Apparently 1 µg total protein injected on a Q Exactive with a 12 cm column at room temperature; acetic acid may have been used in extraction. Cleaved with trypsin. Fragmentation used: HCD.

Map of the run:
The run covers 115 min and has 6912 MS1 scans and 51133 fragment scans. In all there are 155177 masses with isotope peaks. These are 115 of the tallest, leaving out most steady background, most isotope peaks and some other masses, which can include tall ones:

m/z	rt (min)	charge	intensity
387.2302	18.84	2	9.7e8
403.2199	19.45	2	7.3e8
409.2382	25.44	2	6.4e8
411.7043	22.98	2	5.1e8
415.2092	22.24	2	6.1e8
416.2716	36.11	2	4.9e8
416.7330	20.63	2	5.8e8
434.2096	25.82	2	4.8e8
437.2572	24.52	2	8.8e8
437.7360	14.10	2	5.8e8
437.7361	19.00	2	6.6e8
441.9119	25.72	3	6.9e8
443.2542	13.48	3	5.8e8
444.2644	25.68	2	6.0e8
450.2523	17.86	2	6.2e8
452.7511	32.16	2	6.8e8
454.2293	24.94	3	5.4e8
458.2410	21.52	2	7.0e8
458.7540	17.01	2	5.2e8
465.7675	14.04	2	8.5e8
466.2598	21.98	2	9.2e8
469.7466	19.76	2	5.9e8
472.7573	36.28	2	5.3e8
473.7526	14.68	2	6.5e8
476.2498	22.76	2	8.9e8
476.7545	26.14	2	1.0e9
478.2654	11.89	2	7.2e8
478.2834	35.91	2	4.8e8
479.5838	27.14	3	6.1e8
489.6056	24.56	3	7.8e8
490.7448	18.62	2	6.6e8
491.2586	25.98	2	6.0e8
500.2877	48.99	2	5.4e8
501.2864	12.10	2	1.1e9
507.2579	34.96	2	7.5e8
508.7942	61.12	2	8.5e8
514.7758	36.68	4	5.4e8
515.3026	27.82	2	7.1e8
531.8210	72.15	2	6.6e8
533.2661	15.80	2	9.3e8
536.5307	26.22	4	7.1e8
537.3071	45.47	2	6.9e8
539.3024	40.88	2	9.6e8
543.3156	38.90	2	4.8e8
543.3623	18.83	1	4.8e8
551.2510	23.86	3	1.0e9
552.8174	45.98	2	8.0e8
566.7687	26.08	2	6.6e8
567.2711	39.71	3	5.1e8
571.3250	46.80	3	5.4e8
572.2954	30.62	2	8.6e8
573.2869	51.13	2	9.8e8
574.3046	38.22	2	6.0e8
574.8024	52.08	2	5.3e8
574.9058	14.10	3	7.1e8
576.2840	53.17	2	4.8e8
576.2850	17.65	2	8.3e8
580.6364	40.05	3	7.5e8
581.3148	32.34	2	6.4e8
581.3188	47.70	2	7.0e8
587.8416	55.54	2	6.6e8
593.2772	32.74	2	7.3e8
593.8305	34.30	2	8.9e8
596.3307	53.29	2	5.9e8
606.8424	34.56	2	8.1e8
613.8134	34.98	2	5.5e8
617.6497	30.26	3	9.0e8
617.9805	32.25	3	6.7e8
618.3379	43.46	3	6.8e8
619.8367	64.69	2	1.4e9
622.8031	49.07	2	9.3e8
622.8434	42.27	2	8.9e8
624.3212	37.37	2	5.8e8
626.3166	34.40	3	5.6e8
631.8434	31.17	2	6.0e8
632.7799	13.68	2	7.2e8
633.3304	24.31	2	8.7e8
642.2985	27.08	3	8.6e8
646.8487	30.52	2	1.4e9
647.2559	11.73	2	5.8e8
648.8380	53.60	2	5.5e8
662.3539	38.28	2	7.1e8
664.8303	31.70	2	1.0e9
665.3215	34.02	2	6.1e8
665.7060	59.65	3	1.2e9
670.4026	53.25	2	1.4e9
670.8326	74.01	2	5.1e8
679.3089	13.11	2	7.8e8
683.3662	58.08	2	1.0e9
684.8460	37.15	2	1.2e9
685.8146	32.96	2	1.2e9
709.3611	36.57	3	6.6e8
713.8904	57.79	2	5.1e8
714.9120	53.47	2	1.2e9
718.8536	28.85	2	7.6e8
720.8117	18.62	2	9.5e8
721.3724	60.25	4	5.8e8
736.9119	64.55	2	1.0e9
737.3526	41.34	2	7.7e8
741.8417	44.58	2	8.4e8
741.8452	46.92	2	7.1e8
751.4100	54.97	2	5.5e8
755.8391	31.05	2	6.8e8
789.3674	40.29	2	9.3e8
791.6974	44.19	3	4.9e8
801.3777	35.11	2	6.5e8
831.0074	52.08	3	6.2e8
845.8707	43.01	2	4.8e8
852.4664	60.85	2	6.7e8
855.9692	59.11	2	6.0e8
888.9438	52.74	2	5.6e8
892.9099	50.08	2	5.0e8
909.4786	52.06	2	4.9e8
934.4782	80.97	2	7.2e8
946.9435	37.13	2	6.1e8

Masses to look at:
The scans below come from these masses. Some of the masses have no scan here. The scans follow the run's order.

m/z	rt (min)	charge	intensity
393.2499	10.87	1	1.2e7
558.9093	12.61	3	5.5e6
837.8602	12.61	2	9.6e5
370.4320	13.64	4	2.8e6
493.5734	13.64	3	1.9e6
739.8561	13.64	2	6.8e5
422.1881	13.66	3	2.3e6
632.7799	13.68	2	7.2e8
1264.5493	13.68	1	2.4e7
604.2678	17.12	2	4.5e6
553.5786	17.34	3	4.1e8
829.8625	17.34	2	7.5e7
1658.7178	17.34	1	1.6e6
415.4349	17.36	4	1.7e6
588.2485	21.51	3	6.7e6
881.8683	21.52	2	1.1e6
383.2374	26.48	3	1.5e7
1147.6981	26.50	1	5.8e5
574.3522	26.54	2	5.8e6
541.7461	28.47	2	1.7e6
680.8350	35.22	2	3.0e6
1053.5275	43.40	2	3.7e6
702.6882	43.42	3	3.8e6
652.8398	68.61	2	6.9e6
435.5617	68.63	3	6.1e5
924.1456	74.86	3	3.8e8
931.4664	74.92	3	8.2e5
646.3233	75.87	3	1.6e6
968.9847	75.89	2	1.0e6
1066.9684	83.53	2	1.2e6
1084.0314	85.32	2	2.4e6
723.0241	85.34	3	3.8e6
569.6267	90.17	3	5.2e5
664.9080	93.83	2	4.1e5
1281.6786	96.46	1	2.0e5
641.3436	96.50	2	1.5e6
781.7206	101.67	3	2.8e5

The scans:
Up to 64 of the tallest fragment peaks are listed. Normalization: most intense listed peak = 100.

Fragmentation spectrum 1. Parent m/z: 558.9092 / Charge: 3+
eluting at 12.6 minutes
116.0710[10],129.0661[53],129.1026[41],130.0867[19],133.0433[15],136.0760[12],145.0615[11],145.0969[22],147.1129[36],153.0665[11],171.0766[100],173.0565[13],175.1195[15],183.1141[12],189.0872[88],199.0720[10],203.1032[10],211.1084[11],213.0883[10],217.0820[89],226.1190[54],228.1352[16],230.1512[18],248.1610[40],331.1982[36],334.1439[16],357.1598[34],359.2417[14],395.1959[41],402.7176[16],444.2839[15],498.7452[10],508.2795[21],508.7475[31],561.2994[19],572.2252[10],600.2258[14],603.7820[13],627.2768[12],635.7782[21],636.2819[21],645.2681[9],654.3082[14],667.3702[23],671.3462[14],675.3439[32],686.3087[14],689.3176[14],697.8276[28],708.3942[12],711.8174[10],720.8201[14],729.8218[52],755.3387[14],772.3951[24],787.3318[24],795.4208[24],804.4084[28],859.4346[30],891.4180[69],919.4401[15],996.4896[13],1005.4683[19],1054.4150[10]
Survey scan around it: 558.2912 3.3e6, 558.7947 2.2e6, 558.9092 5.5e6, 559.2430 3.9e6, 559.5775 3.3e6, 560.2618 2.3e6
Explained peaks: y1 at 147.1129, y2 at 248.1610, y3 at 395.1959, y4 at 508.2795, y5 at 671.3462, y6 at 772.3951, y7 at 859.4346, y8 at 996.4896, y8 2+ at 498.7452, y10 2+ at 635.7782, y11 2+ at 686.3087, y12 2+ at 729.8218, y13 2+ at 787.3318, b2 at 217.0820, y1-H2O at 129.1026, y1-NH3 at 130.0867, y2-H2O at 230.1512, y2-NH3 2+ at 116.0710, y3-CH4SO at 331.1982, y4-CH4SO at 444.2839, y5-NH3 at 654.3082, y6-CH4SO at 708.3942, y7-CH4SO at 795.4208, y10-CH4SO 2+ at 603.7820, y10-NH3 2+ at 627.2768, y12-CH4SO 2+ at 697.8276, y12-H2O 2+ at 720.8201, y13-CH4SO 2+ at 755.3387, b2-H2O at 199.0720, a2 at 189.0872, C(cam) immonium at 133.0433, Y immonium at 136.0760, y10 2+ isotope at 636.2819
Assignment: TDSTC[Carbamidomethyl]NHSTYIM[Oxidation]TK [confident]
Probably mixed in: LNSENSDLAR [z=2] - y1 at 175.1195, b2 at 228.1352, y3 at 359.2417, y5 at 561.2994, y6 at 675.3439, y8 at 891.4180

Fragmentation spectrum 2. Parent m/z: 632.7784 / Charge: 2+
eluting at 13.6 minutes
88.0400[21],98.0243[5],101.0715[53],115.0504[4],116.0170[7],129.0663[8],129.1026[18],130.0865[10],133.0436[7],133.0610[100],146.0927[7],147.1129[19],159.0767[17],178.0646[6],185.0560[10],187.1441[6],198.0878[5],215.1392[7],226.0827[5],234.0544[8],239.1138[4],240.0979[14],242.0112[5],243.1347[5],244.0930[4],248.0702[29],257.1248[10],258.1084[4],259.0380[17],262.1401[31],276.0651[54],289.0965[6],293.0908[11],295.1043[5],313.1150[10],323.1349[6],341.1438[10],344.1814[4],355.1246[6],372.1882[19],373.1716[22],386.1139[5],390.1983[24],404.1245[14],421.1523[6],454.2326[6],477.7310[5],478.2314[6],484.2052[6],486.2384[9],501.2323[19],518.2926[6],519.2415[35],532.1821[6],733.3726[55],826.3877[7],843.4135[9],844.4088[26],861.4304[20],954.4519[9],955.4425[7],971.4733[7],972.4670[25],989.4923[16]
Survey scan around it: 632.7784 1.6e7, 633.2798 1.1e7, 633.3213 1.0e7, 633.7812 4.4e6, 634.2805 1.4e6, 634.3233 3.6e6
Explained peaks: y1 at 147.1129, y2 at 262.1401, y3 at 390.1983, y4 at 519.2415, y6 at 733.3726, y7 at 861.4304, y8 at 989.4923, b2 at 276.0651, b3 at 404.1245, b4 at 532.1821, y1-H2O at 129.1026, y1-NH3 at 130.0865, y3-H2O at 372.1882, y3-NH3 at 373.1716, y4-H2O at 501.2323, y7-H2O at 843.4135, y7-NH3 at 844.4088, y8-H2O at 971.4733, y8-NH3 at 972.4670, y8-H2O 2+ at 486.2384, b3-H2O at 386.1139, a1 at 88.0400, a2 at 248.0702, int(TL-CO) at 187.1441, int(TL) at 215.1392, int(EQ-H2O) at 240.0979, int(LE) at 243.1347, int(QD) at 244.0930, int(QQ) at 257.1248, int(EQ) at 258.1084, int(C[Carbamidomethyl]Q) at 289.0965, int(TLE) at 344.1814, Q immonium at 101.0715, C(cam) immonium at 133.0436
Assignment: DC[Carbamidomethyl]QQTLEQDK [confident]

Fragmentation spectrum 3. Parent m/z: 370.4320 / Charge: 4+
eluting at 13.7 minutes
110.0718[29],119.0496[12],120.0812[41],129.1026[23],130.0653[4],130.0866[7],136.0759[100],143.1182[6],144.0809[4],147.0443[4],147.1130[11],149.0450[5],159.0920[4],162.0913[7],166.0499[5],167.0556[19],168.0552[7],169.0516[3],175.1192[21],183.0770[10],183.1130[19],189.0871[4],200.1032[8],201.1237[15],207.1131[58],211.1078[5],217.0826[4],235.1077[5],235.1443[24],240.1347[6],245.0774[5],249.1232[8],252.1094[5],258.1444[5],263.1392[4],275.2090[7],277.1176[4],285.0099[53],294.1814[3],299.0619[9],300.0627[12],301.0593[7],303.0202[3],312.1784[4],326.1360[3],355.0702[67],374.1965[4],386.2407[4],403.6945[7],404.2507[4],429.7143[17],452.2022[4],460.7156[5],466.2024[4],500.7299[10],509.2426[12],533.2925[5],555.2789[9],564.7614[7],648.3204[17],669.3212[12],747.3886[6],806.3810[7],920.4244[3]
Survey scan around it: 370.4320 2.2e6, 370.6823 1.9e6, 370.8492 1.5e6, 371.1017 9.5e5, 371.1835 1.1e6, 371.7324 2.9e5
Explained peaks: y1 at 175.1192, y2 at 312.1784, y4 at 555.2789, y5 at 669.3212, y6 at 806.3810, y6 2+ at 403.6945, y7 at 920.4244, y7 2+ at 460.7156, y8 2+ at 509.2426, b2 at 263.1392, y7-NH3 2+ at 452.2022, y8-NH3 2+ at 500.7299, y9-NH3 2+ at 564.7614, a2 at 235.1443, H immonium at 110.0718, Y immonium at 136.0759, W immonium at 159.0920
Assignment: YVAQPNHNWGHR [confident]

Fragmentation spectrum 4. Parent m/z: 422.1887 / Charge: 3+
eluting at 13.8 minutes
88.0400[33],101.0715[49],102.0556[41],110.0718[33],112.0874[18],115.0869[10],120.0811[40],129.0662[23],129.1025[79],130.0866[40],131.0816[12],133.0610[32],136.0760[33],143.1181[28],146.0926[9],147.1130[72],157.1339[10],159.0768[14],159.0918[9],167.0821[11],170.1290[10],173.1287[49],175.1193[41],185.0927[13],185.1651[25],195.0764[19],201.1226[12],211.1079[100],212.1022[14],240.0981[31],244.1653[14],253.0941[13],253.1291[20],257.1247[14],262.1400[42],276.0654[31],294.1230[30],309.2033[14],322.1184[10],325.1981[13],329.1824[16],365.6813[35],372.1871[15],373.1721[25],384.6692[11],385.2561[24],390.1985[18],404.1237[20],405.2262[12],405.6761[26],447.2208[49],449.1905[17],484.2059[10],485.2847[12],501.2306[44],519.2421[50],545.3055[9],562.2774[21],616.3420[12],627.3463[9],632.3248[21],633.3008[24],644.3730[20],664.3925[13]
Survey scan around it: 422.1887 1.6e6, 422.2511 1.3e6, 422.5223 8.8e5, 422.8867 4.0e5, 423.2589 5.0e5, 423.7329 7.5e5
Same neutral mass as scan 2, in a different charge state and at about the same time. Shared peaks include that scan's b2, b3, y1, y2, y3 and y4.
Explained peaks: y1 at 147.1130, y2 at 262.1400, y3 at 390.1985, y4 at 519.2421, y5 at 632.3248, b2 at 276.0654, b3 at 404.1237, y1-H2O at 129.1025, y1-NH3 at 130.0866, y3-H2O at 372.1871, y3-NH3 at 373.1721, y4-H2O at 501.2306, a1 at 88.0400, Q immonium at 101.0715, E immonium at 102.0556
Assignment: DC[Carbamidomethyl]QQTLEQDK [confident]

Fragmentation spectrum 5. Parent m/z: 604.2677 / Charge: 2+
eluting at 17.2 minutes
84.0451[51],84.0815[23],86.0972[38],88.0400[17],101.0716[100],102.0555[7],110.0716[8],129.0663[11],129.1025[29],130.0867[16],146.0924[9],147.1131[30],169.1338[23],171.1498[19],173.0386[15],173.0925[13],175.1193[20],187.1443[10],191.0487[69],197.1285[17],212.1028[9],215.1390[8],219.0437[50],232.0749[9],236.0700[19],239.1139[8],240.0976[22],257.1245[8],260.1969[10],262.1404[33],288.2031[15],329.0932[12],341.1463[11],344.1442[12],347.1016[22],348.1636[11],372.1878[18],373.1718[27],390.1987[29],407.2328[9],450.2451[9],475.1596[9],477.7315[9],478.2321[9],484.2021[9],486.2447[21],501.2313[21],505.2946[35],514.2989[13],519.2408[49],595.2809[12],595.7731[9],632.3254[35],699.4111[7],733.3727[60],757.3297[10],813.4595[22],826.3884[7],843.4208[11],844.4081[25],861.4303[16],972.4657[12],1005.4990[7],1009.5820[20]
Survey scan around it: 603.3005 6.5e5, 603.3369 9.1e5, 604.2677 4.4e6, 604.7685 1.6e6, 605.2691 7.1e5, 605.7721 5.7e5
Against scan 2, this peptide measures about 57.02 Da lighter. Recurring here: that scan's y1, y2, y3, y4, y6 and y7. Moved by the same mass: that scan's b2 to 219.0437, b3 to 347.1016, b4 to 475.1596.
Explained peaks: y1 at 147.1131, y2 at 262.1404, y3 at 390.1987, y4 at 519.2408, y5 at 632.3254, y6 at 733.3727, y7 at 861.4303, b2 at 219.0437, b3 at 347.1016, b4 at 475.1596, y1-H2O at 129.1025, y1-NH3 at 130.0867, y3-H2O at 372.1878, y3-NH3 at 373.1718, y4-H2O at 501.2313, y7-H2O at 843.4208, y7-NH3 at 844.4081, y8-NH3 at 972.4657, y8-H2O 2+ at 486.2447, b3-H2O at 329.0932, a1 at 88.0400, a2 at 191.0487, int(TL-CO) at 187.1443, int(TL-H2O) at 197.1285, int(TL) at 215.1390, int(CQ) at 232.0749, int(QQ) at 257.1245, E-H2O immonium at 84.0451, K-NH3 immonium at 84.0815, L/I immonium at 86.0972, Q immonium at 101.0716, E immonium at 102.0555
Assignment: DCQQTLEQDK [confident]

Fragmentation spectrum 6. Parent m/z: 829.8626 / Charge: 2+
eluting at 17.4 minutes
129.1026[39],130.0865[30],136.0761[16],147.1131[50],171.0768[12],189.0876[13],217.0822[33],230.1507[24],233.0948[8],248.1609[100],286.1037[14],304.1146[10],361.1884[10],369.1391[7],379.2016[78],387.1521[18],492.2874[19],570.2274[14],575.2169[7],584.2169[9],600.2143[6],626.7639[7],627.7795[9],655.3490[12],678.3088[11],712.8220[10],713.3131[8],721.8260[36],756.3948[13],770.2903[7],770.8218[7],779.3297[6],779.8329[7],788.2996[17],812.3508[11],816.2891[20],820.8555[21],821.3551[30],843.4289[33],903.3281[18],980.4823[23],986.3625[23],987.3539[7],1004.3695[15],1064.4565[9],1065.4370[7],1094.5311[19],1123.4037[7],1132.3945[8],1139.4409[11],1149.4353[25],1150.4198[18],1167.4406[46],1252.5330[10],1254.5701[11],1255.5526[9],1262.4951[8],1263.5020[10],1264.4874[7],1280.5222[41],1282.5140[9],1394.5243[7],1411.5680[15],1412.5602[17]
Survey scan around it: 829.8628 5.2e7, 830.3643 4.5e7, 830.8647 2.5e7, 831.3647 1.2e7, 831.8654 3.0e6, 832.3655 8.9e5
Relative to scan 1, the neutral mass is about 16.00 Da lighter. Recurring here: scan 1's b2, y1 and y2. Moved by the same mass: that scan's y3 to 379.2016, y4 to 492.2874, y5 to 655.3490, y6 to 756.3948, y7 to 843.4289.
Explained peaks: y1 at 147.1131, y2 at 248.1609, y3 at 379.2016, y4 at 492.2874, y5 at 655.3490, y6 at 756.3948, y7 at 843.4289, y8 at 980.4823, y9 at 1094.5311, y10 at 1254.5701, y10 2+ at 627.7795, y11 2+ at 678.3088, y12 2+ at 721.8260, y13 2+ at 779.3297, b2 at 217.0822, b3 at 304.1146, b7 at 816.2891, b8 at 903.3281, b9 at 1004.3695, b10 at 1167.4406, b10 2+ at 584.2169, b11 at 1280.5222, b12 at 1411.5680, y1-H2O at 129.1026, y1-NH3 at 130.0865, y2-H2O at 230.1507, y3-H2O at 361.1884, y12-H2O 2+ at 712.8220, y12-NH3 2+ at 713.3131, y13-NH3 2+ at 770.8218, b3-H2O at 286.1037, b4-H2O at 387.1521, b9-H2O at 986.3625, b9-NH3 at 987.3539, b10-H2O at 1149.4353, b10-NH3 at 1150.4198, b10-H2O 2+ at 575.2169, b11-NH3 at 1263.5020, b12-NH3 at 1394.5243, a2 at 189.0876, a7 at 788.2996, a10 at 1139.4409, a11 at 1252.5330, p-H2O 2+ at 820.8555, p-NH3 2+ at 821.3551, int(MT) at 233.0948, Y immonium at 136.0761, y13 2+ isotope at 779.8329, b12 isotope at 1412.5602
Assignment: TDSTC[Carbamidomethyl]NHSTYIMTK [confident]

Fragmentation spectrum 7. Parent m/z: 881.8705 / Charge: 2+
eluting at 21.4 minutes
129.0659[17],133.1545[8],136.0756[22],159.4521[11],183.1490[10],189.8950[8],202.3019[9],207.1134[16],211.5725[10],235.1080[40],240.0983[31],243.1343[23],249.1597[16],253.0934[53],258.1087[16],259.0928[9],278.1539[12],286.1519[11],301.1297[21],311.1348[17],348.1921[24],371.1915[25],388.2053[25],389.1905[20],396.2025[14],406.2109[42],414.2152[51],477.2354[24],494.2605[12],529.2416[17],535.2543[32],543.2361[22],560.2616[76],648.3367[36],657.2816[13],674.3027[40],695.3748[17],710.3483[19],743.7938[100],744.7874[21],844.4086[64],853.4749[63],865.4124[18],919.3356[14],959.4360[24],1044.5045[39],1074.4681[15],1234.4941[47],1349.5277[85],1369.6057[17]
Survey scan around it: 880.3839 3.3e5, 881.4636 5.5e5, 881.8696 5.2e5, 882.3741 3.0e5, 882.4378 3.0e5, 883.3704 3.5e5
Explained peaks: y4 at 560.2616, y5 at 674.3027, y7 at 844.4086, y8 at 959.4360, y9 at 1074.4681, y10 at 1234.4941, y11 at 1349.5277, y12 2+ at 743.7938, b3 at 414.2152, b4 at 529.2416, b7 at 919.3356, y2-NH3 at 286.1519, y4-NH3 at 543.2361, y5-NH3 at 657.2816, b3-H2O at 396.2025, a2 at 249.1597, int(HD) at 253.0934, int(YH) at 301.1297, Y immonium at 136.0756
Assignment: IYHDC[Carbamidomethyl]DDGINPC[Carbamidomethyl]QR [confident]

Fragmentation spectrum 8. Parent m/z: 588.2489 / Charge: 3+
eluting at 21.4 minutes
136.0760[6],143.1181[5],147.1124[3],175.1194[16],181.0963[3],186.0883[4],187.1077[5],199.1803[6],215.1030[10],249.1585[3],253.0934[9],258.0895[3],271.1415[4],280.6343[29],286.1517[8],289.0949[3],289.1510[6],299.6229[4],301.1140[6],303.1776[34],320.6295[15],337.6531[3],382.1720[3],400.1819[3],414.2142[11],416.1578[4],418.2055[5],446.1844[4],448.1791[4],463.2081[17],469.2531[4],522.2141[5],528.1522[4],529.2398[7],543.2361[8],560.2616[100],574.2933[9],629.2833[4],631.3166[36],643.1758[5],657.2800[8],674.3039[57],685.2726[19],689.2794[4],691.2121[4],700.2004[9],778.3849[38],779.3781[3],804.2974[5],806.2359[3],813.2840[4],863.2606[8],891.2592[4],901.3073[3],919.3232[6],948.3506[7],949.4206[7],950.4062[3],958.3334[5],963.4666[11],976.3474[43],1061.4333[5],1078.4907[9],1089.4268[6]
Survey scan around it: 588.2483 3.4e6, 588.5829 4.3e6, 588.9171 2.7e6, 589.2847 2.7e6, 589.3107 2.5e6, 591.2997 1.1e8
The same neutral mass as scan 7, in a different charge state and at about the same time. Shared peaks include that scan's b3, b4, b7, y4 and y5.
Explained peaks: y1 at 175.1194, y2 at 303.1776, y3 at 463.2081, y4 at 560.2616, y4 2+ at 280.6343, y5 at 674.3039, y5 2+ at 337.6531, b3 at 414.2142, b4 at 529.2398, b6 at 804.2974, b7 at 919.3232, b8 at 976.3474, b9 at 1089.4268, y2-NH3 at 286.1517, y3-NH3 at 446.1844, y4-NH3 at 543.2361, y5-NH3 at 657.2800, b7-H2O at 901.3073, b8-H2O at 958.3334, a2 at 249.1585, a8 at 948.3506, a9 at 1061.4333, int(HD) at 253.0934, int(PC[Carbamidomethyl]) at 258.0895, int(C[Carbamidomethyl]Q) at 289.0949, int(DGIN) at 400.1819, int(YHD) at 416.1578, int(HDC[Carbamidomethyl]D) at 528.1522, Y immonium at 136.0760
Assignment: IYHDC[Carbamidomethyl]DDGINPC[Carbamidomethyl]QR [confident]

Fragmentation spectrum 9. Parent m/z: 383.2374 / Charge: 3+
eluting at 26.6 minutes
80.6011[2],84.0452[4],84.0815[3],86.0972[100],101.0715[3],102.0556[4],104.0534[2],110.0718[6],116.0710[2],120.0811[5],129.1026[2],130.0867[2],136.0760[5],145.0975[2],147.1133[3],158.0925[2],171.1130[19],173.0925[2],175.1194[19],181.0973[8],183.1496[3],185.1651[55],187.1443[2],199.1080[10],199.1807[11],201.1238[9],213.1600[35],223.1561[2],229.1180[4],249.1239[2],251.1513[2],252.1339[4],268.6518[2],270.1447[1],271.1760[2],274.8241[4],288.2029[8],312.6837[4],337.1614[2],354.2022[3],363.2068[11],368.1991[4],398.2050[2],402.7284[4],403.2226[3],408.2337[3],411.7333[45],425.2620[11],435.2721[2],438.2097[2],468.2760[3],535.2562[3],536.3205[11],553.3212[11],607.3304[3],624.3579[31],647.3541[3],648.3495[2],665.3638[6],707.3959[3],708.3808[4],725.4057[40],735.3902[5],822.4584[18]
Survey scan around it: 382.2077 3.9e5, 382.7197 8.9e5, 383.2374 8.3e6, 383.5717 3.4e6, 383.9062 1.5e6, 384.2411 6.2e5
Explained peaks: y1 at 175.1194, y2 at 288.2029, y3 at 425.2620, y4 at 553.3212, y5 at 624.3579, y5 2+ at 312.6837, y6 at 725.4057, y6 2+ at 363.2068, y7 at 822.4584, y7 2+ at 411.7333, y7 3+ at 274.8241, y8 2+ at 468.2760, b2 at 213.1600, y1-NH3 at 158.0925, y2-NH3 at 271.1760, y3-NH3 at 408.2337, y4-NH3 2+ at 268.6518, y5-NH3 at 607.3304, y6-H2O at 707.3959, y6-NH3 at 708.3808, y6-H2O 2+ at 354.2022, y7-H2O 2+ at 402.7284, y7-NH3 2+ at 403.2226, a2 at 185.1651, int(TA-CO) at 145.0975, int(PT-CO) at 171.1130, int(TA) at 173.0925, int(PT-H2O) at 181.0973, int(PT) at 199.1080, int(HI-CO) at 223.1561, int(HI) at 251.1513, int(PTA-H2O) at 252.1339, int(PTA) at 270.1447, int(AQH) at 337.1614, int(PTAQ) at 398.2050, int(TAQH) at 438.2097, int(PTAQHI) at 648.3495, Q-NH3 immonium at 84.0452, L/I immonium at 86.0972, Q immonium at 101.0715, H immonium at 110.0718
Assignment: VLIPTAQHIR [confident]

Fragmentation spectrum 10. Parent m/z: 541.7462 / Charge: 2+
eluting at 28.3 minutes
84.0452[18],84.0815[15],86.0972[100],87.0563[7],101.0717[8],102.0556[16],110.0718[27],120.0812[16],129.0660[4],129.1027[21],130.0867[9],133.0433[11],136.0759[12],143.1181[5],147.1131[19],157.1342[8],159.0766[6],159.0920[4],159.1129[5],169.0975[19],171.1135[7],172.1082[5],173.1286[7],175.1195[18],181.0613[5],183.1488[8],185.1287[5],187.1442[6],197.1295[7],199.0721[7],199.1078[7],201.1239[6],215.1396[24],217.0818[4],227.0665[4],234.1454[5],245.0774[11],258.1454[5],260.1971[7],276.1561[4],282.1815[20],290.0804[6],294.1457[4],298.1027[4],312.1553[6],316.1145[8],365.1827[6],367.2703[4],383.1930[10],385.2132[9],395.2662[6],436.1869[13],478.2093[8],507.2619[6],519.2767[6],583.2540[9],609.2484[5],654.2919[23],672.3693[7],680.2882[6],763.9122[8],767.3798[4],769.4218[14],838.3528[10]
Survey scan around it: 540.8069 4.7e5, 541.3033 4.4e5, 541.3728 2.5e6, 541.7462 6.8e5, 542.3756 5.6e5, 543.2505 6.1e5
Explained peaks: y1 at 147.1131, y2 at 276.1561, y3 at 436.1869, y4 at 583.2540, y5 at 654.2919, y6 at 767.3798, b2 at 245.0774, b3 at 316.1145, y1-H2O at 129.1027, y1-NH3 at 130.0867, y2-H2O at 258.1454, b2-H2O at 227.0665, b3-H2O at 298.1027, a1 at 102.0556, a2 at 217.0818, E-H2O immonium at 84.0452, K-NH3 immonium at 84.0815, L/I immonium at 86.0972, F immonium at 120.0812, C(cam) immonium at 133.0433
Assignment: EDAIAFC[Carbamidomethyl]EK [confident]

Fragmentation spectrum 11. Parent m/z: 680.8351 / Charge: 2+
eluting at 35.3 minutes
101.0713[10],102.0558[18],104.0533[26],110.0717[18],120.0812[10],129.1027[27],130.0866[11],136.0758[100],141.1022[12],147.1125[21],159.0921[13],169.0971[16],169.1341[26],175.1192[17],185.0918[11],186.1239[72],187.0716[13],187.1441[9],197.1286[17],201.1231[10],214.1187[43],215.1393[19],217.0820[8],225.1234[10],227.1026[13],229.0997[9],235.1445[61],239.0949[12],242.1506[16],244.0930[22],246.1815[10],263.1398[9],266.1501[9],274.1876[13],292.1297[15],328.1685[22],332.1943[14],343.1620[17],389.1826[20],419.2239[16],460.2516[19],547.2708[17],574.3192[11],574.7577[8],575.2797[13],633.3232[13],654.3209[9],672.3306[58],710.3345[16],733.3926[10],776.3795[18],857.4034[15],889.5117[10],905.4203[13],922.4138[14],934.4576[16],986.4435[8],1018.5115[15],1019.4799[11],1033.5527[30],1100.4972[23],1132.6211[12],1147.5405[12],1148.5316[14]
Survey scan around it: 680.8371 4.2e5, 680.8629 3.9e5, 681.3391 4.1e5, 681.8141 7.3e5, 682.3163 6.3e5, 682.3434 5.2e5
Explained peaks: y1 at 147.1125, y3 at 332.1943, y5 at 574.3192, y7 at 776.3795, y8 at 905.4203, y9 at 1018.5115, y10 at 1147.5405, b2 at 214.1187, b3 at 343.1620, b6 at 672.3306, y1-H2O at 129.1027, y1-NH3 at 130.0866, y2-NH3 at 201.1231, a2 at 186.1239, E immonium at 102.0558
Assignment: NVELESDIENAK [confident]
Probably mixed in: YVNEFYGEDVK [z=2] - y2 at 246.1815, b2 at 263.1398, y5 at 547.2708, y6 at 710.3345, y7 at 857.4034, y8 at 986.4435, y9 at 1100.4972

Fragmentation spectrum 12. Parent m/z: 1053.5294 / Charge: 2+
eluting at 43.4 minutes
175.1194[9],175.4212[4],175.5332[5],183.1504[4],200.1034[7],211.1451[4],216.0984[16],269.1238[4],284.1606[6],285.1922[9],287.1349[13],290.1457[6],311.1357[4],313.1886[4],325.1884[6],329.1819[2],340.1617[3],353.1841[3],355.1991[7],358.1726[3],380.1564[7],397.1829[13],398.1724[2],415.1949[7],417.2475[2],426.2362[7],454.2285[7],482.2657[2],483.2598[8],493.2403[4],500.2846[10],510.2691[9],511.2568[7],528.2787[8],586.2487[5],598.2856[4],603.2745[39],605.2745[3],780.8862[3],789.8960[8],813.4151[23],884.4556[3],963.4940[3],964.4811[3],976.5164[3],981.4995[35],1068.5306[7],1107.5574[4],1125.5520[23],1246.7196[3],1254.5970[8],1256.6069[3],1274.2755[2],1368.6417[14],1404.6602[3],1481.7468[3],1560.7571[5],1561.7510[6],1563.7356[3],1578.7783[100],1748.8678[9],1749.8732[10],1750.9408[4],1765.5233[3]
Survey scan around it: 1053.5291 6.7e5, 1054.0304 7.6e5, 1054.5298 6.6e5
Explained peaks: y1 at 175.1194, y2 at 290.1457, y5 at 603.2745, y7 at 813.4151, y8 at 884.4556, y10 at 1068.5306, y12 at 1254.5970, y13 at 1368.6417, y14 at 1481.7468, y15 at 1578.7783, y15 2+ at 789.8960, y17 at 1748.8678, b2 at 216.0984, b3 at 287.1349, b4 at 358.1726, b5 at 415.1949, b6 at 528.2787, b10 at 981.4995, b12 at 1125.5520, y5-NH3 at 586.2487, y15-H2O at 1560.7571, y15-NH3 at 1561.7510, y15-H2O 2+ at 780.8862, b3-H2O at 269.1238, b4-H2O at 340.1617, b5-H2O at 397.1829, b5-NH3 at 398.1724, b6-H2O at 510.2691, b6-NH3 at 511.2568, b10-H2O at 963.4940, b10-NH3 at 964.4811, b12-H2O at 1107.5574, a6 at 500.2846, int(LP-CO) at 183.1504, int(QA) at 200.1034, int(LP) at 211.1451, int(AAGL) at 313.1886, int(PLN) at 325.1884, int(SPAP) at 353.1841, int(PLNE) at 454.2285, int(PLNEGS) at 598.2856, y17 isotope at 1749.8732
Assignment: SQAAGLPLNEGSPAPLPSEDR [confident]

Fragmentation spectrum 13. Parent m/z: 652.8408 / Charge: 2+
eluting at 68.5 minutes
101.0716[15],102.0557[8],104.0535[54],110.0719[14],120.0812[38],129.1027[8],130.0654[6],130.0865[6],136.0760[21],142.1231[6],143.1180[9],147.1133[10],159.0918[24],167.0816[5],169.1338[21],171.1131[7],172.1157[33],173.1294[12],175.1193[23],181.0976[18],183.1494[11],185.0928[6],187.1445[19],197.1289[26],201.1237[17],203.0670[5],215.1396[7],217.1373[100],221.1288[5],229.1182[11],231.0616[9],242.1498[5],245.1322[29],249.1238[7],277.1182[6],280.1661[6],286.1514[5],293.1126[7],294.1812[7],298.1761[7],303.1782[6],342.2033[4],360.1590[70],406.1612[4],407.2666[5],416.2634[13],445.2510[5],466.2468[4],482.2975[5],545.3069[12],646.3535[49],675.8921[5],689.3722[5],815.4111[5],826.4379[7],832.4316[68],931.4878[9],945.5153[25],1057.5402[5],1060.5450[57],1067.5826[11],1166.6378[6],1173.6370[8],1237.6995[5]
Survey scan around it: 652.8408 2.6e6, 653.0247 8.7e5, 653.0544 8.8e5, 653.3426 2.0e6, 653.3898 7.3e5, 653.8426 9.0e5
Explained peaks: y1 at 175.1193, y2 at 303.1782, y3 at 416.2634, y4 at 545.3069, y5 at 646.3535, y6 at 832.4316, y7 at 945.5153, y8 at 1060.5450, y9 at 1173.6370, b2 at 245.1322, b3 at 360.1590, y2-NH3 at 286.1514, y6-NH3 at 815.4111, a2 at 217.1373, int(LD-CO) at 201.1237, int(LD) at 229.1182, int(LQ) at 242.1498, int(LDL) at 342.2033, Q immonium at 101.0716, E immonium at 102.0557, M immonium at 104.0535, W immonium at 159.0918
Assignment: MLDLWTELQR [confident]

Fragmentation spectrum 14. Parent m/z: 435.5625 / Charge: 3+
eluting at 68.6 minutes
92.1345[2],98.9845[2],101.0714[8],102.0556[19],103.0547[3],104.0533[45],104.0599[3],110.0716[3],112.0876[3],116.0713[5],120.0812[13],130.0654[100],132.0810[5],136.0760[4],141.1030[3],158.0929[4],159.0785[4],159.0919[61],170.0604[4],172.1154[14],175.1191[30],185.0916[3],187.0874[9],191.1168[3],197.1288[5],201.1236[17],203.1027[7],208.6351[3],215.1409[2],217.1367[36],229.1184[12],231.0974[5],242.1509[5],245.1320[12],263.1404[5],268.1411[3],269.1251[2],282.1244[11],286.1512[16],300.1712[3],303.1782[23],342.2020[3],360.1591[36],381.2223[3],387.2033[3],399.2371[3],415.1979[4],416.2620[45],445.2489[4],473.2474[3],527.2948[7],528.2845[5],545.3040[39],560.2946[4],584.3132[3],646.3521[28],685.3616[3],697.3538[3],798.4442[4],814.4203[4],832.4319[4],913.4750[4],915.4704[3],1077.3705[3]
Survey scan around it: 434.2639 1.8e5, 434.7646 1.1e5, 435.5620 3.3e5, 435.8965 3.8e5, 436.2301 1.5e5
The same neutral mass as scan 13, in a different charge state and at about the same time. Shared peaks include scan 13's b2, b3, y1, y2, y3, y4, y5 and y6.
Explained peaks: y1 at 175.1191, y2 at 303.1782, y3 at 416.2620, y3 2+ at 208.6351, y4 at 545.3040, y5 at 646.3521, y6 at 832.4319, b2 at 245.1320, b3 at 360.1591, b4 at 473.2474, y1-NH3 at 158.0929, y2-NH3 at 286.1512, y3-NH3 at 399.2371, y4-H2O at 527.2948, y6-H2O at 814.4203, a2 at 217.1367, a4 at 445.2489, int(LD-CO) at 201.1236, int(TE-CO) at 203.1027, int(LD) at 229.1184, int(TE) at 231.0974, int(LQ) at 242.1509, int(LW) at 300.1712, int(LDL) at 342.2020, int(DLW) at 415.1979, int(LDLW) at 528.2845, Q immonium at 101.0714, E immonium at 102.0556, M immonium at 104.0533, R-NH3 immonium at 112.0876, W immonium at 159.0919
Assignment: MLDLWTELQR [confident]

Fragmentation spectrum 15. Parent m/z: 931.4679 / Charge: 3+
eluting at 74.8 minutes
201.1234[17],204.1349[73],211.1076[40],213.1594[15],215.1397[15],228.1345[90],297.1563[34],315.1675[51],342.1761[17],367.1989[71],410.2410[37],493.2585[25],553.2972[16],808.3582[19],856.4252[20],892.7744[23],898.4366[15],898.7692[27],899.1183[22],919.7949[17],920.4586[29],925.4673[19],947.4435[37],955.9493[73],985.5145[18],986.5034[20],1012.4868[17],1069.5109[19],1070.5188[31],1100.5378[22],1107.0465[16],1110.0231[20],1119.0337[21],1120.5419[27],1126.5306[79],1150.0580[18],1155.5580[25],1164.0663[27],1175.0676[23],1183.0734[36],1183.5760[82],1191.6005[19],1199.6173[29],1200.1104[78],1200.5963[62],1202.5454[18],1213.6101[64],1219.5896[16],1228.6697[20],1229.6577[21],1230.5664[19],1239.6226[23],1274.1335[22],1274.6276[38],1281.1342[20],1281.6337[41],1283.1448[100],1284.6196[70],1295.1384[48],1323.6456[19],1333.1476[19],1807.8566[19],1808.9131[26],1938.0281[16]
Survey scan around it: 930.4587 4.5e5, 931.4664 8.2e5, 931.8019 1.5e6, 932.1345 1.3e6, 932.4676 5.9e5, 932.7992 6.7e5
Explained peaks: y2 at 204.1349, y3 at 367.1989, y5 at 553.2972, y8 at 985.5145, y8 2+ at 493.2585, y9 at 1100.5378, y10 at 1213.6101, y16 2+ at 955.9493, y17 2+ at 1012.4868, y18 2+ at 1069.5109, y19 2+ at 1126.5306, y20 2+ at 1183.0734, y21 2+ at 1239.6226, y22 2+ at 1283.1448, b2 at 228.1345, b3 at 315.1675, b16 at 1807.8566, b19 2+ at 1120.5419, b20 2+ at 1164.0663, b22 2+ at 1295.1384, b23 2+ at 1323.6456, y16-NH3 2+ at 947.4435, y22-H2O 2+ at 1274.1335, y22-NH3 2+ at 1274.6276, b2-NH3 at 211.1076, b3-H2O at 297.1563, b4-H2O at 410.2410, b20-NH3 2+ at 1155.5580, p-H2O 3+ at 925.4673, int(SL) at 201.1234, int(LNN) at 342.1761, y20 2+ isotope at 1183.5760
Assignment: VQSLLNNIPFSSQEIDRFESVYGK with a sodium ion in place of a proton (+21.982 Da) (unlocalised) [probable]

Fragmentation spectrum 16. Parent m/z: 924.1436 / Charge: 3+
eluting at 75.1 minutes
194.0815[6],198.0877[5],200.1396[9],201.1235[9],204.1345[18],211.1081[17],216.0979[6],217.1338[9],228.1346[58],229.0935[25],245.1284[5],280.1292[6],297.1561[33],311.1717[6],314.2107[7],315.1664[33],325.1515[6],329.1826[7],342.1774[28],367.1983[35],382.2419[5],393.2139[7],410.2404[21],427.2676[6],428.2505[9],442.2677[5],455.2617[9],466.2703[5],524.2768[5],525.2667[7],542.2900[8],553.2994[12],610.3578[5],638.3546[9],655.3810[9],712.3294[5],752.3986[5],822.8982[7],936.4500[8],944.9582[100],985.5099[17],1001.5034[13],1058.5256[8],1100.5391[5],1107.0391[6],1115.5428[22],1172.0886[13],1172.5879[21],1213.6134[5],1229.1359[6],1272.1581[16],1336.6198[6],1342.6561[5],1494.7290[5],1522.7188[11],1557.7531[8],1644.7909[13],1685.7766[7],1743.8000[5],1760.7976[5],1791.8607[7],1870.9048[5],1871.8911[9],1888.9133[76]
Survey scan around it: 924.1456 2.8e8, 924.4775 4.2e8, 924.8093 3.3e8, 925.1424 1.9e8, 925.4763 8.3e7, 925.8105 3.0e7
Relative to scan 15, the neutral mass is about 21.97 Da lighter. Shared peaks include scan 15's b2, b3, y2, y3, y5, y8, y9 and y10. Moved by the same mass, divided by the ion's charge: that scan's y16 2+ to 944.9582, y17 2+ to 1001.5034, y18 2+ to 1058.5256, y19 2+ to 1115.5428, y20 2+ to 1172.0886.
Explained peaks: y2 at 204.1345, y3 at 367.1983, y4 at 466.2703, y5 at 553.2994, y8 at 985.5099, y9 at 1100.5391, y10 at 1213.6134, y11 at 1342.6561, y13 at 1557.7531, y14 at 1644.7909, y14 2+ at 822.8982, y15 at 1791.8607, y16 at 1888.9133, y16 2+ at 944.9582, y17 2+ at 1001.5034, y18 2+ at 1058.5256, y19 2+ at 1115.5428, y20 2+ at 1172.0886, b2 at 228.1346, b3 at 315.1664, b4 at 428.2505, b6 at 655.3810, y16-H2O at 1870.9048, y16-NH3 at 1871.8911, y16-NH3 2+ at 936.4500, y19-NH3 2+ at 1107.0391, b2-NH3 at 211.1081, b3-H2O at 297.1561, b4-H2O at 410.2404, b6-NH3 at 638.3546, b7-NH3 at 752.3986, a2 at 200.1396, int(QS-H2O) at 198.0877, int(SL) at 201.1235, int(QS) at 216.0979, int(PF-CO) at 217.1338, int(NN) at 229.0935, int(PF) at 245.1284, int(QSL-H2O) at 311.1717, int(SLL) at 314.2107, int(QSL) at 329.1826, int(LNN) at 342.1774, int(QSLL) at 442.2677, int(LLNN) at 455.2617, y20 2+ isotope at 1172.5879
Assignment: VQSLLNNIPFSSQEIDRFESVYGK [confident]

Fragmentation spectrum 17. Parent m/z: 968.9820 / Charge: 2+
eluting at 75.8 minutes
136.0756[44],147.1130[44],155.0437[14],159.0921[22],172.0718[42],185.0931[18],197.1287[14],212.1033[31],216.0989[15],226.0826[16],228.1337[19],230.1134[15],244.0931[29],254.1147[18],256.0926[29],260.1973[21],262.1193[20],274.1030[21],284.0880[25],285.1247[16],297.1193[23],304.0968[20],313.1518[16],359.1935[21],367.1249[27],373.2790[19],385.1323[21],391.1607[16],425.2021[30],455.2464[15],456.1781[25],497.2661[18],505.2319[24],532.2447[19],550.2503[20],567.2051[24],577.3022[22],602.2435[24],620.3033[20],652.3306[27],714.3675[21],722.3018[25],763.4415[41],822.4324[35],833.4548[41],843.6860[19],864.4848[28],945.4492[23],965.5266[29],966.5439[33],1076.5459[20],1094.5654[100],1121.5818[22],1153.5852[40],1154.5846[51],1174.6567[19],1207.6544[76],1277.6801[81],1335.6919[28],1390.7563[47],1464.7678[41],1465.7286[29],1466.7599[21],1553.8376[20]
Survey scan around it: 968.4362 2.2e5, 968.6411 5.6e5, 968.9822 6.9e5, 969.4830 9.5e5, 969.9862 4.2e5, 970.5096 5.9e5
Explained peaks: y1 at 147.1130, y2 at 260.1973, y3 at 373.2790, y6 at 763.4415, y7 at 864.4848, y8 at 965.5266, y9 at 1094.5654, y10 at 1207.6544, y11 at 1335.6919, y12 at 1464.7678, b2 at 172.0718, b6 at 602.2435, y9-H2O at 1076.5459, b2-NH3 at 155.0437, b3-NH3 at 284.0880, b4-NH3 at 385.1323, b5-NH3 at 456.1781, int(FNE) at 391.1607
Assignment: GNETAEQIETTFNEILK [confident]

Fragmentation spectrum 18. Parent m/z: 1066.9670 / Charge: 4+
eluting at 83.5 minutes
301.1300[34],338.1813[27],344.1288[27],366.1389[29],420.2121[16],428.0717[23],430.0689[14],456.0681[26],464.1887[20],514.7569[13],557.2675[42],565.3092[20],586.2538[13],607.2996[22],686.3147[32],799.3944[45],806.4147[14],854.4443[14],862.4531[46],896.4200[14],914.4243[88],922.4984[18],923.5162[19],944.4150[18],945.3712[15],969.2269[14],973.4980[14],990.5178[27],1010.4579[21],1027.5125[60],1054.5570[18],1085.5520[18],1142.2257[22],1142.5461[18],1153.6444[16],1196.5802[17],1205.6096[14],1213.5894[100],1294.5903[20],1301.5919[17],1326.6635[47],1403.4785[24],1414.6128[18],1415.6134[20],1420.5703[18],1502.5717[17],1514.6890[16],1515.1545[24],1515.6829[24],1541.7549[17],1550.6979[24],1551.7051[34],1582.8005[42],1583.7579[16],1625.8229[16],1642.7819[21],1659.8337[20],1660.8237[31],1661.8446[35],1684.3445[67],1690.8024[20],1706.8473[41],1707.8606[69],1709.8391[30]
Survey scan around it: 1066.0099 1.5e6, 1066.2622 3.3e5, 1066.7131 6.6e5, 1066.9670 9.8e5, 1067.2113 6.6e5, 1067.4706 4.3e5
Explained peaks: y4 at 420.2121, y5 at 557.2675, y6 at 686.3147, y7 at 799.3944, y8 at 914.4243, y9 at 1027.5125, y10 at 1213.5894, y10 2+ at 607.2996, y11 at 1326.6635, y24 2+ at 1414.6128, y26 2+ at 1514.6890, b2 at 301.1300, b3 at 464.1887, y8-H2O at 896.4200, y10-NH3 at 1196.5802, int(DMP) at 344.1288
Assignment: WNYNDEQDVATVNQGFDDHDMPMDVIWLDIEHTDGK via the M+2 peak [likely]; else WNYN[Deamidated]DEQDVATVNQGFDDHDMPMDVIWLDIEHTDGK via the M+1 peak [unlikely]
A deamidated peptide is hard to tell from a heavier isotope of the unmodified one.

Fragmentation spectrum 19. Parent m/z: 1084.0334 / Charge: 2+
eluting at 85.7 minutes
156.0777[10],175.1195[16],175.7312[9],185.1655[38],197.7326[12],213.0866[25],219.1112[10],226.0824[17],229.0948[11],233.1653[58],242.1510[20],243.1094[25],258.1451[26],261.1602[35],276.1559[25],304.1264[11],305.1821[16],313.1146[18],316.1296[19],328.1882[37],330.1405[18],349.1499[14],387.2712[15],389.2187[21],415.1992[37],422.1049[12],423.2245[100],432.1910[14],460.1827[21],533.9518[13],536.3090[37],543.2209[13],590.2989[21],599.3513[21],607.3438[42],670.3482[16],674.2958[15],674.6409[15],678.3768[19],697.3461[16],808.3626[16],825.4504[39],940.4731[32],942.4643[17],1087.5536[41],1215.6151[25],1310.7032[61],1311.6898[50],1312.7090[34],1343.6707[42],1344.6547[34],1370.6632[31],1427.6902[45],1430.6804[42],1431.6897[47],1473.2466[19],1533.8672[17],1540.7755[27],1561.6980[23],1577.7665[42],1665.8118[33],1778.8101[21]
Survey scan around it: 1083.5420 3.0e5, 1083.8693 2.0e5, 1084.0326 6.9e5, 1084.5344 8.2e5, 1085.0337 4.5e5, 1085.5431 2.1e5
Explained peaks: y2 at 276.1559, y3 at 423.2245, y4 at 536.3090, y5 at 607.3438, y6 at 678.3768, y7 at 825.4504, y8 at 940.4731, y9 at 1087.5536, y10 at 1215.6151, y12 at 1343.6707, y13 at 1430.6804, y14 at 1577.7665, y16 at 1778.8101, b2 at 261.1602, b3 at 389.2187, b5 at 590.2989, y2-H2O at 258.1451, a2 at 233.1653, int(FA) at 219.1112, int(LQ) at 242.1510, int(QN) at 243.1094, int(QNS) at 330.1405, int(NSF) at 349.1499, y13 isotope at 1431.6897
Assignment: FLQNSFSGAQFDFAAIFEK [confident]

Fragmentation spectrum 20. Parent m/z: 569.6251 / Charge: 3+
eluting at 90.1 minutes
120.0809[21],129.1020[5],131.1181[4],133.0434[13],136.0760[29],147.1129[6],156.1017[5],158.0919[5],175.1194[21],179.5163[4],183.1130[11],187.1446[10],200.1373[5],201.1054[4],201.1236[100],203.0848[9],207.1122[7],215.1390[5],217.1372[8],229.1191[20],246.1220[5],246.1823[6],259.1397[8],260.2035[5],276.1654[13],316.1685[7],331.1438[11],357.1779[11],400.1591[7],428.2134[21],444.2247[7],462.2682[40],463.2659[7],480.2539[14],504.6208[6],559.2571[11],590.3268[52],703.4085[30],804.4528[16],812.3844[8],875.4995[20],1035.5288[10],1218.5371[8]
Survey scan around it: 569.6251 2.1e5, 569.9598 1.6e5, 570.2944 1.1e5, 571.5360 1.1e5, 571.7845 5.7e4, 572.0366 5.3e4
Explained peaks: y1 at 175.1194, y2 at 276.1654, y4 at 462.2682, y5 at 590.3268, y6 at 703.4085, y7 at 804.4528, y8 at 875.4995, y9 at 1035.5288, b2 at 229.1191, b3 at 357.1779, b4 at 428.2134, b5 at 559.2571, y1-NH3 at 158.0919, y2-NH3 at 259.1397, a2 at 201.1236, int(TL-CO) at 187.1446, int(AM) at 203.0848, int(TL) at 215.1390, int(AML) at 316.1685, int(QAM) at 331.1438, C(cam) immonium at 133.0434
Assignment: DLQAMLC[Carbamidomethyl]ATLQSVTR [confident]

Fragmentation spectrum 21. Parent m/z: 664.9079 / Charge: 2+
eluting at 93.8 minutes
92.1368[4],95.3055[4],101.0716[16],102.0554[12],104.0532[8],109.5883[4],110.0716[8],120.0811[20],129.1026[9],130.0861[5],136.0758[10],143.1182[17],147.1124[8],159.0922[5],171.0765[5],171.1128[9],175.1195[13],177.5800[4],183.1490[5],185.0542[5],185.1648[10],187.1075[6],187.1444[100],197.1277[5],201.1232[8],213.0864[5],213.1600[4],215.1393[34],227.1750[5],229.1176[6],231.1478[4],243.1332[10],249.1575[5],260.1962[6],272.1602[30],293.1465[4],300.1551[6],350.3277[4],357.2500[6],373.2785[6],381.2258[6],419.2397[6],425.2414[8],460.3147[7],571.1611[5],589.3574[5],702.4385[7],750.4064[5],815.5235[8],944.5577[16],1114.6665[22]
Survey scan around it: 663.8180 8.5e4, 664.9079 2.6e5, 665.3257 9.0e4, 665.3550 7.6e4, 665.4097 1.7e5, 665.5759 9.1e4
Explained peaks: y1 at 147.1124, y2 at 260.1962, y3 at 373.2785, y4 at 460.3147, y5 at 589.3574, y6 at 702.4385, y7 at 815.5235, y8 at 944.5577, y10 at 1114.6665, b2 at 215.1393, b3 at 272.1602, y1-H2O at 129.1026, y1-NH3 at 130.0861, b2-H2O at 197.1277, a2 at 187.1444, int(LG-CO) at 143.1182, int(LG) at 171.1128, int(SL) at 201.1232, int(LL) at 227.1750, int(LE) at 243.1332, int(GLE) at 300.1551, E immonium at 102.0554
Assignment: TLGLELLESLLK [confident]

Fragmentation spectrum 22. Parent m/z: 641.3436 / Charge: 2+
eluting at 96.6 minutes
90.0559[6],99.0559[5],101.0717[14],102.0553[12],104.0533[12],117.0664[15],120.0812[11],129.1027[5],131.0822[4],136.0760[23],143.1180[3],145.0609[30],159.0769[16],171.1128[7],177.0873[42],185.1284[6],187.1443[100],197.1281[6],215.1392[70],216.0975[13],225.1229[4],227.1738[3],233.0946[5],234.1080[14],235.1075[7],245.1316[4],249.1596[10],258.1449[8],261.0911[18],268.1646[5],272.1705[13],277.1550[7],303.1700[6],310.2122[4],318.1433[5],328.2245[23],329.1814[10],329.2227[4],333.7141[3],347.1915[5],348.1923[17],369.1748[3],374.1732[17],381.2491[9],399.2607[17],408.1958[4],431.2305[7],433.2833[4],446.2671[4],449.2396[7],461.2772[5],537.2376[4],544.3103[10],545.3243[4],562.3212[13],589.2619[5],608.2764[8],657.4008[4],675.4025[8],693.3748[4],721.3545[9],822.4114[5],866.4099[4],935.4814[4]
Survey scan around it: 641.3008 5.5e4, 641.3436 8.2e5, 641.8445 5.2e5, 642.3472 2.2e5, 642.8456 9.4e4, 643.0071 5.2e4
Explained peaks: y1 at 90.0559, y2 at 177.0873, y3 at 234.1080, y4 at 347.1915, b2 at 215.1392, b3 at 328.2245, b4 at 399.2607, b5 at 562.3212, b6 at 675.4025, b8 at 935.4814, y2-H2O at 159.0769, y3-H2O at 216.0975, y4-H2O at 329.1814, y6-H2O at 589.2619, b2-H2O at 197.1281, b3-H2O at 310.2122, b4-H2O at 381.2491, b5-H2O at 544.3103, b6-H2O at 657.4008, a2 at 187.1443, int(GS-CO) at 117.0664, int(LG-CO) at 143.1180, int(GS) at 145.0609, int(LG) at 171.1128, int(LA) at 185.1284, int(LL) at 227.1738, int(ME-CO) at 233.0946, int(AY) at 235.1075, int(IM) at 245.1316, int(YI-CO) at 249.1596, int(LGS) at 258.1449, int(ME) at 261.0911, int(YI) at 277.1550, int(LAY) at 348.1923, int(IME) at 374.1732, int(YIM) at 408.1958, int(LLAY) at 461.2772, int(YIME) at 537.2376, E immonium at 102.0553, M immonium at 104.0533, Y immonium at 136.0760
Assignment: TLLAYIMELGSA [confident]

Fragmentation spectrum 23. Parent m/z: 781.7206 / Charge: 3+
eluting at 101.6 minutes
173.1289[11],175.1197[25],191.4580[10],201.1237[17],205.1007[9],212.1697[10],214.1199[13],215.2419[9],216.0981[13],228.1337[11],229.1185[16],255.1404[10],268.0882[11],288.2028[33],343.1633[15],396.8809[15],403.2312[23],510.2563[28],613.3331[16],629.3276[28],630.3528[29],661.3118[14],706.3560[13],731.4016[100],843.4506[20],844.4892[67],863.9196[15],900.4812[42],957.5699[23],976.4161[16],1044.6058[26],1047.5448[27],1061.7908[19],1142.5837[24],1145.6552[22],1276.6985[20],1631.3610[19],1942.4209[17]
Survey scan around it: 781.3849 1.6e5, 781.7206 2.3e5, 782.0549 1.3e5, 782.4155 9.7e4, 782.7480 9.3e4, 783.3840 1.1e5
Explained peaks: y1 at 175.1197, y3 at 403.2312, y5 at 630.3528, y6 at 731.4016, y7 at 844.4892, y8 at 957.5699, y9 at 1044.6058, y10 at 1145.6552, y11 at 1276.6985, y5-NH3 at 613.3331, a2 at 216.0981, int(SL-CO) at 173.1289, int(SL) at 201.1237, int(NV) at 214.1199, int(IN) at 228.1337, int(DI) at 229.1185, int(DIN) at 343.1633
Assignment: ENSYDINVMMTSLLTNLVER via the M+1 peak [probable]

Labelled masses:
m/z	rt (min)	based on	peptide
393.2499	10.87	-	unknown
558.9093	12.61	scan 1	TDSTC[Carbamidomethyl]NHSTYIM[Oxidation]TK
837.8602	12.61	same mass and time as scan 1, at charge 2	TDSTC[Carbamidomethyl]NHSTYIM[Oxidation]TK
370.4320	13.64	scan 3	YVAQPNHNWGHR
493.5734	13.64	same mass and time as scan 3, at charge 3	YVAQPNHNWGHR
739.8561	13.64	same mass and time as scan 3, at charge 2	YVAQPNHNWGHR
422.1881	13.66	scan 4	DC[Carbamidomethyl]QQTLEQDK
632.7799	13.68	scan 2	DC[Carbamidomethyl]QQTLEQDK
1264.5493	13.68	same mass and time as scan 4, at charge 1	DC[Carbamidomethyl]QQTLEQDK
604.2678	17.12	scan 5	DCQQTLEQDK
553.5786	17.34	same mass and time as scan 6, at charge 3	TDSTC[Carbamidomethyl]NHSTYIMTK
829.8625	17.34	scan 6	TDSTC[Carbamidomethyl]NHSTYIMTK
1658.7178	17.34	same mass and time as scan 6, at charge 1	TDSTC[Carbamidomethyl]NHSTYIMTK
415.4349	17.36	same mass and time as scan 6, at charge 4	TDSTC[Carbamidomethyl]NHSTYIMTK
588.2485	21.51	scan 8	IYHDC[Carbamidomethyl]DDGINPC[Carbamidomethyl]QR
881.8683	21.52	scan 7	IYHDC[Carbamidomethyl]DDGINPC[Carbamidomethyl]QR
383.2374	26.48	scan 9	VLIPTAQHIR
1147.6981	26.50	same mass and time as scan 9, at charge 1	VLIPTAQHIR
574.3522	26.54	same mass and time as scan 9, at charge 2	VLIPTAQHIR
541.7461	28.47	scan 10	EDAIAFC[Carbamidomethyl]EK
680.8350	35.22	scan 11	NVELESDIENAK
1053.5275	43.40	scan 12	SQAAGLPLNEGSPAPLPSEDR
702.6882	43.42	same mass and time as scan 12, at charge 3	SQAAGLPLNEGSPAPLPSEDR
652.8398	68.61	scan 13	MLDLWTELQR
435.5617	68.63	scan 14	MLDLWTELQR
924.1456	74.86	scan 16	VQSLLNNIPFSSQEIDRFESVYGK
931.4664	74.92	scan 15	VQSLLNNIPFSSQEIDRFESVYGK plus a sodium ion in place of a proton (+21.982 Da), site not determined
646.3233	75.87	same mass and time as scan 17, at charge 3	GNETAEQIETTFNEILK
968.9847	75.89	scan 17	GNETAEQIETTFNEILK
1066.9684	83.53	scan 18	WNYNDEQDVATVNQGFDDHDMPMDVIWLDIEHTDGK via the M+2 peak (uncertain)
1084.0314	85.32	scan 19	FLQNSFSGAQFDFAAIFEK
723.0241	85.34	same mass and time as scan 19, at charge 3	FLQNSFSGAQFDFAAIFEK
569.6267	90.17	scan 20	DLQAMLC[Carbamidomethyl]ATLQSVTR
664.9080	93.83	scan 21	TLGLELLESLLK
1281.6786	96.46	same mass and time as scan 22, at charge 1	TLLAYIMELGSA
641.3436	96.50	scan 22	TLLAYIMELGSA
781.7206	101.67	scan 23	ENSYDINVMMTSLLTNLVER via the M+1 peak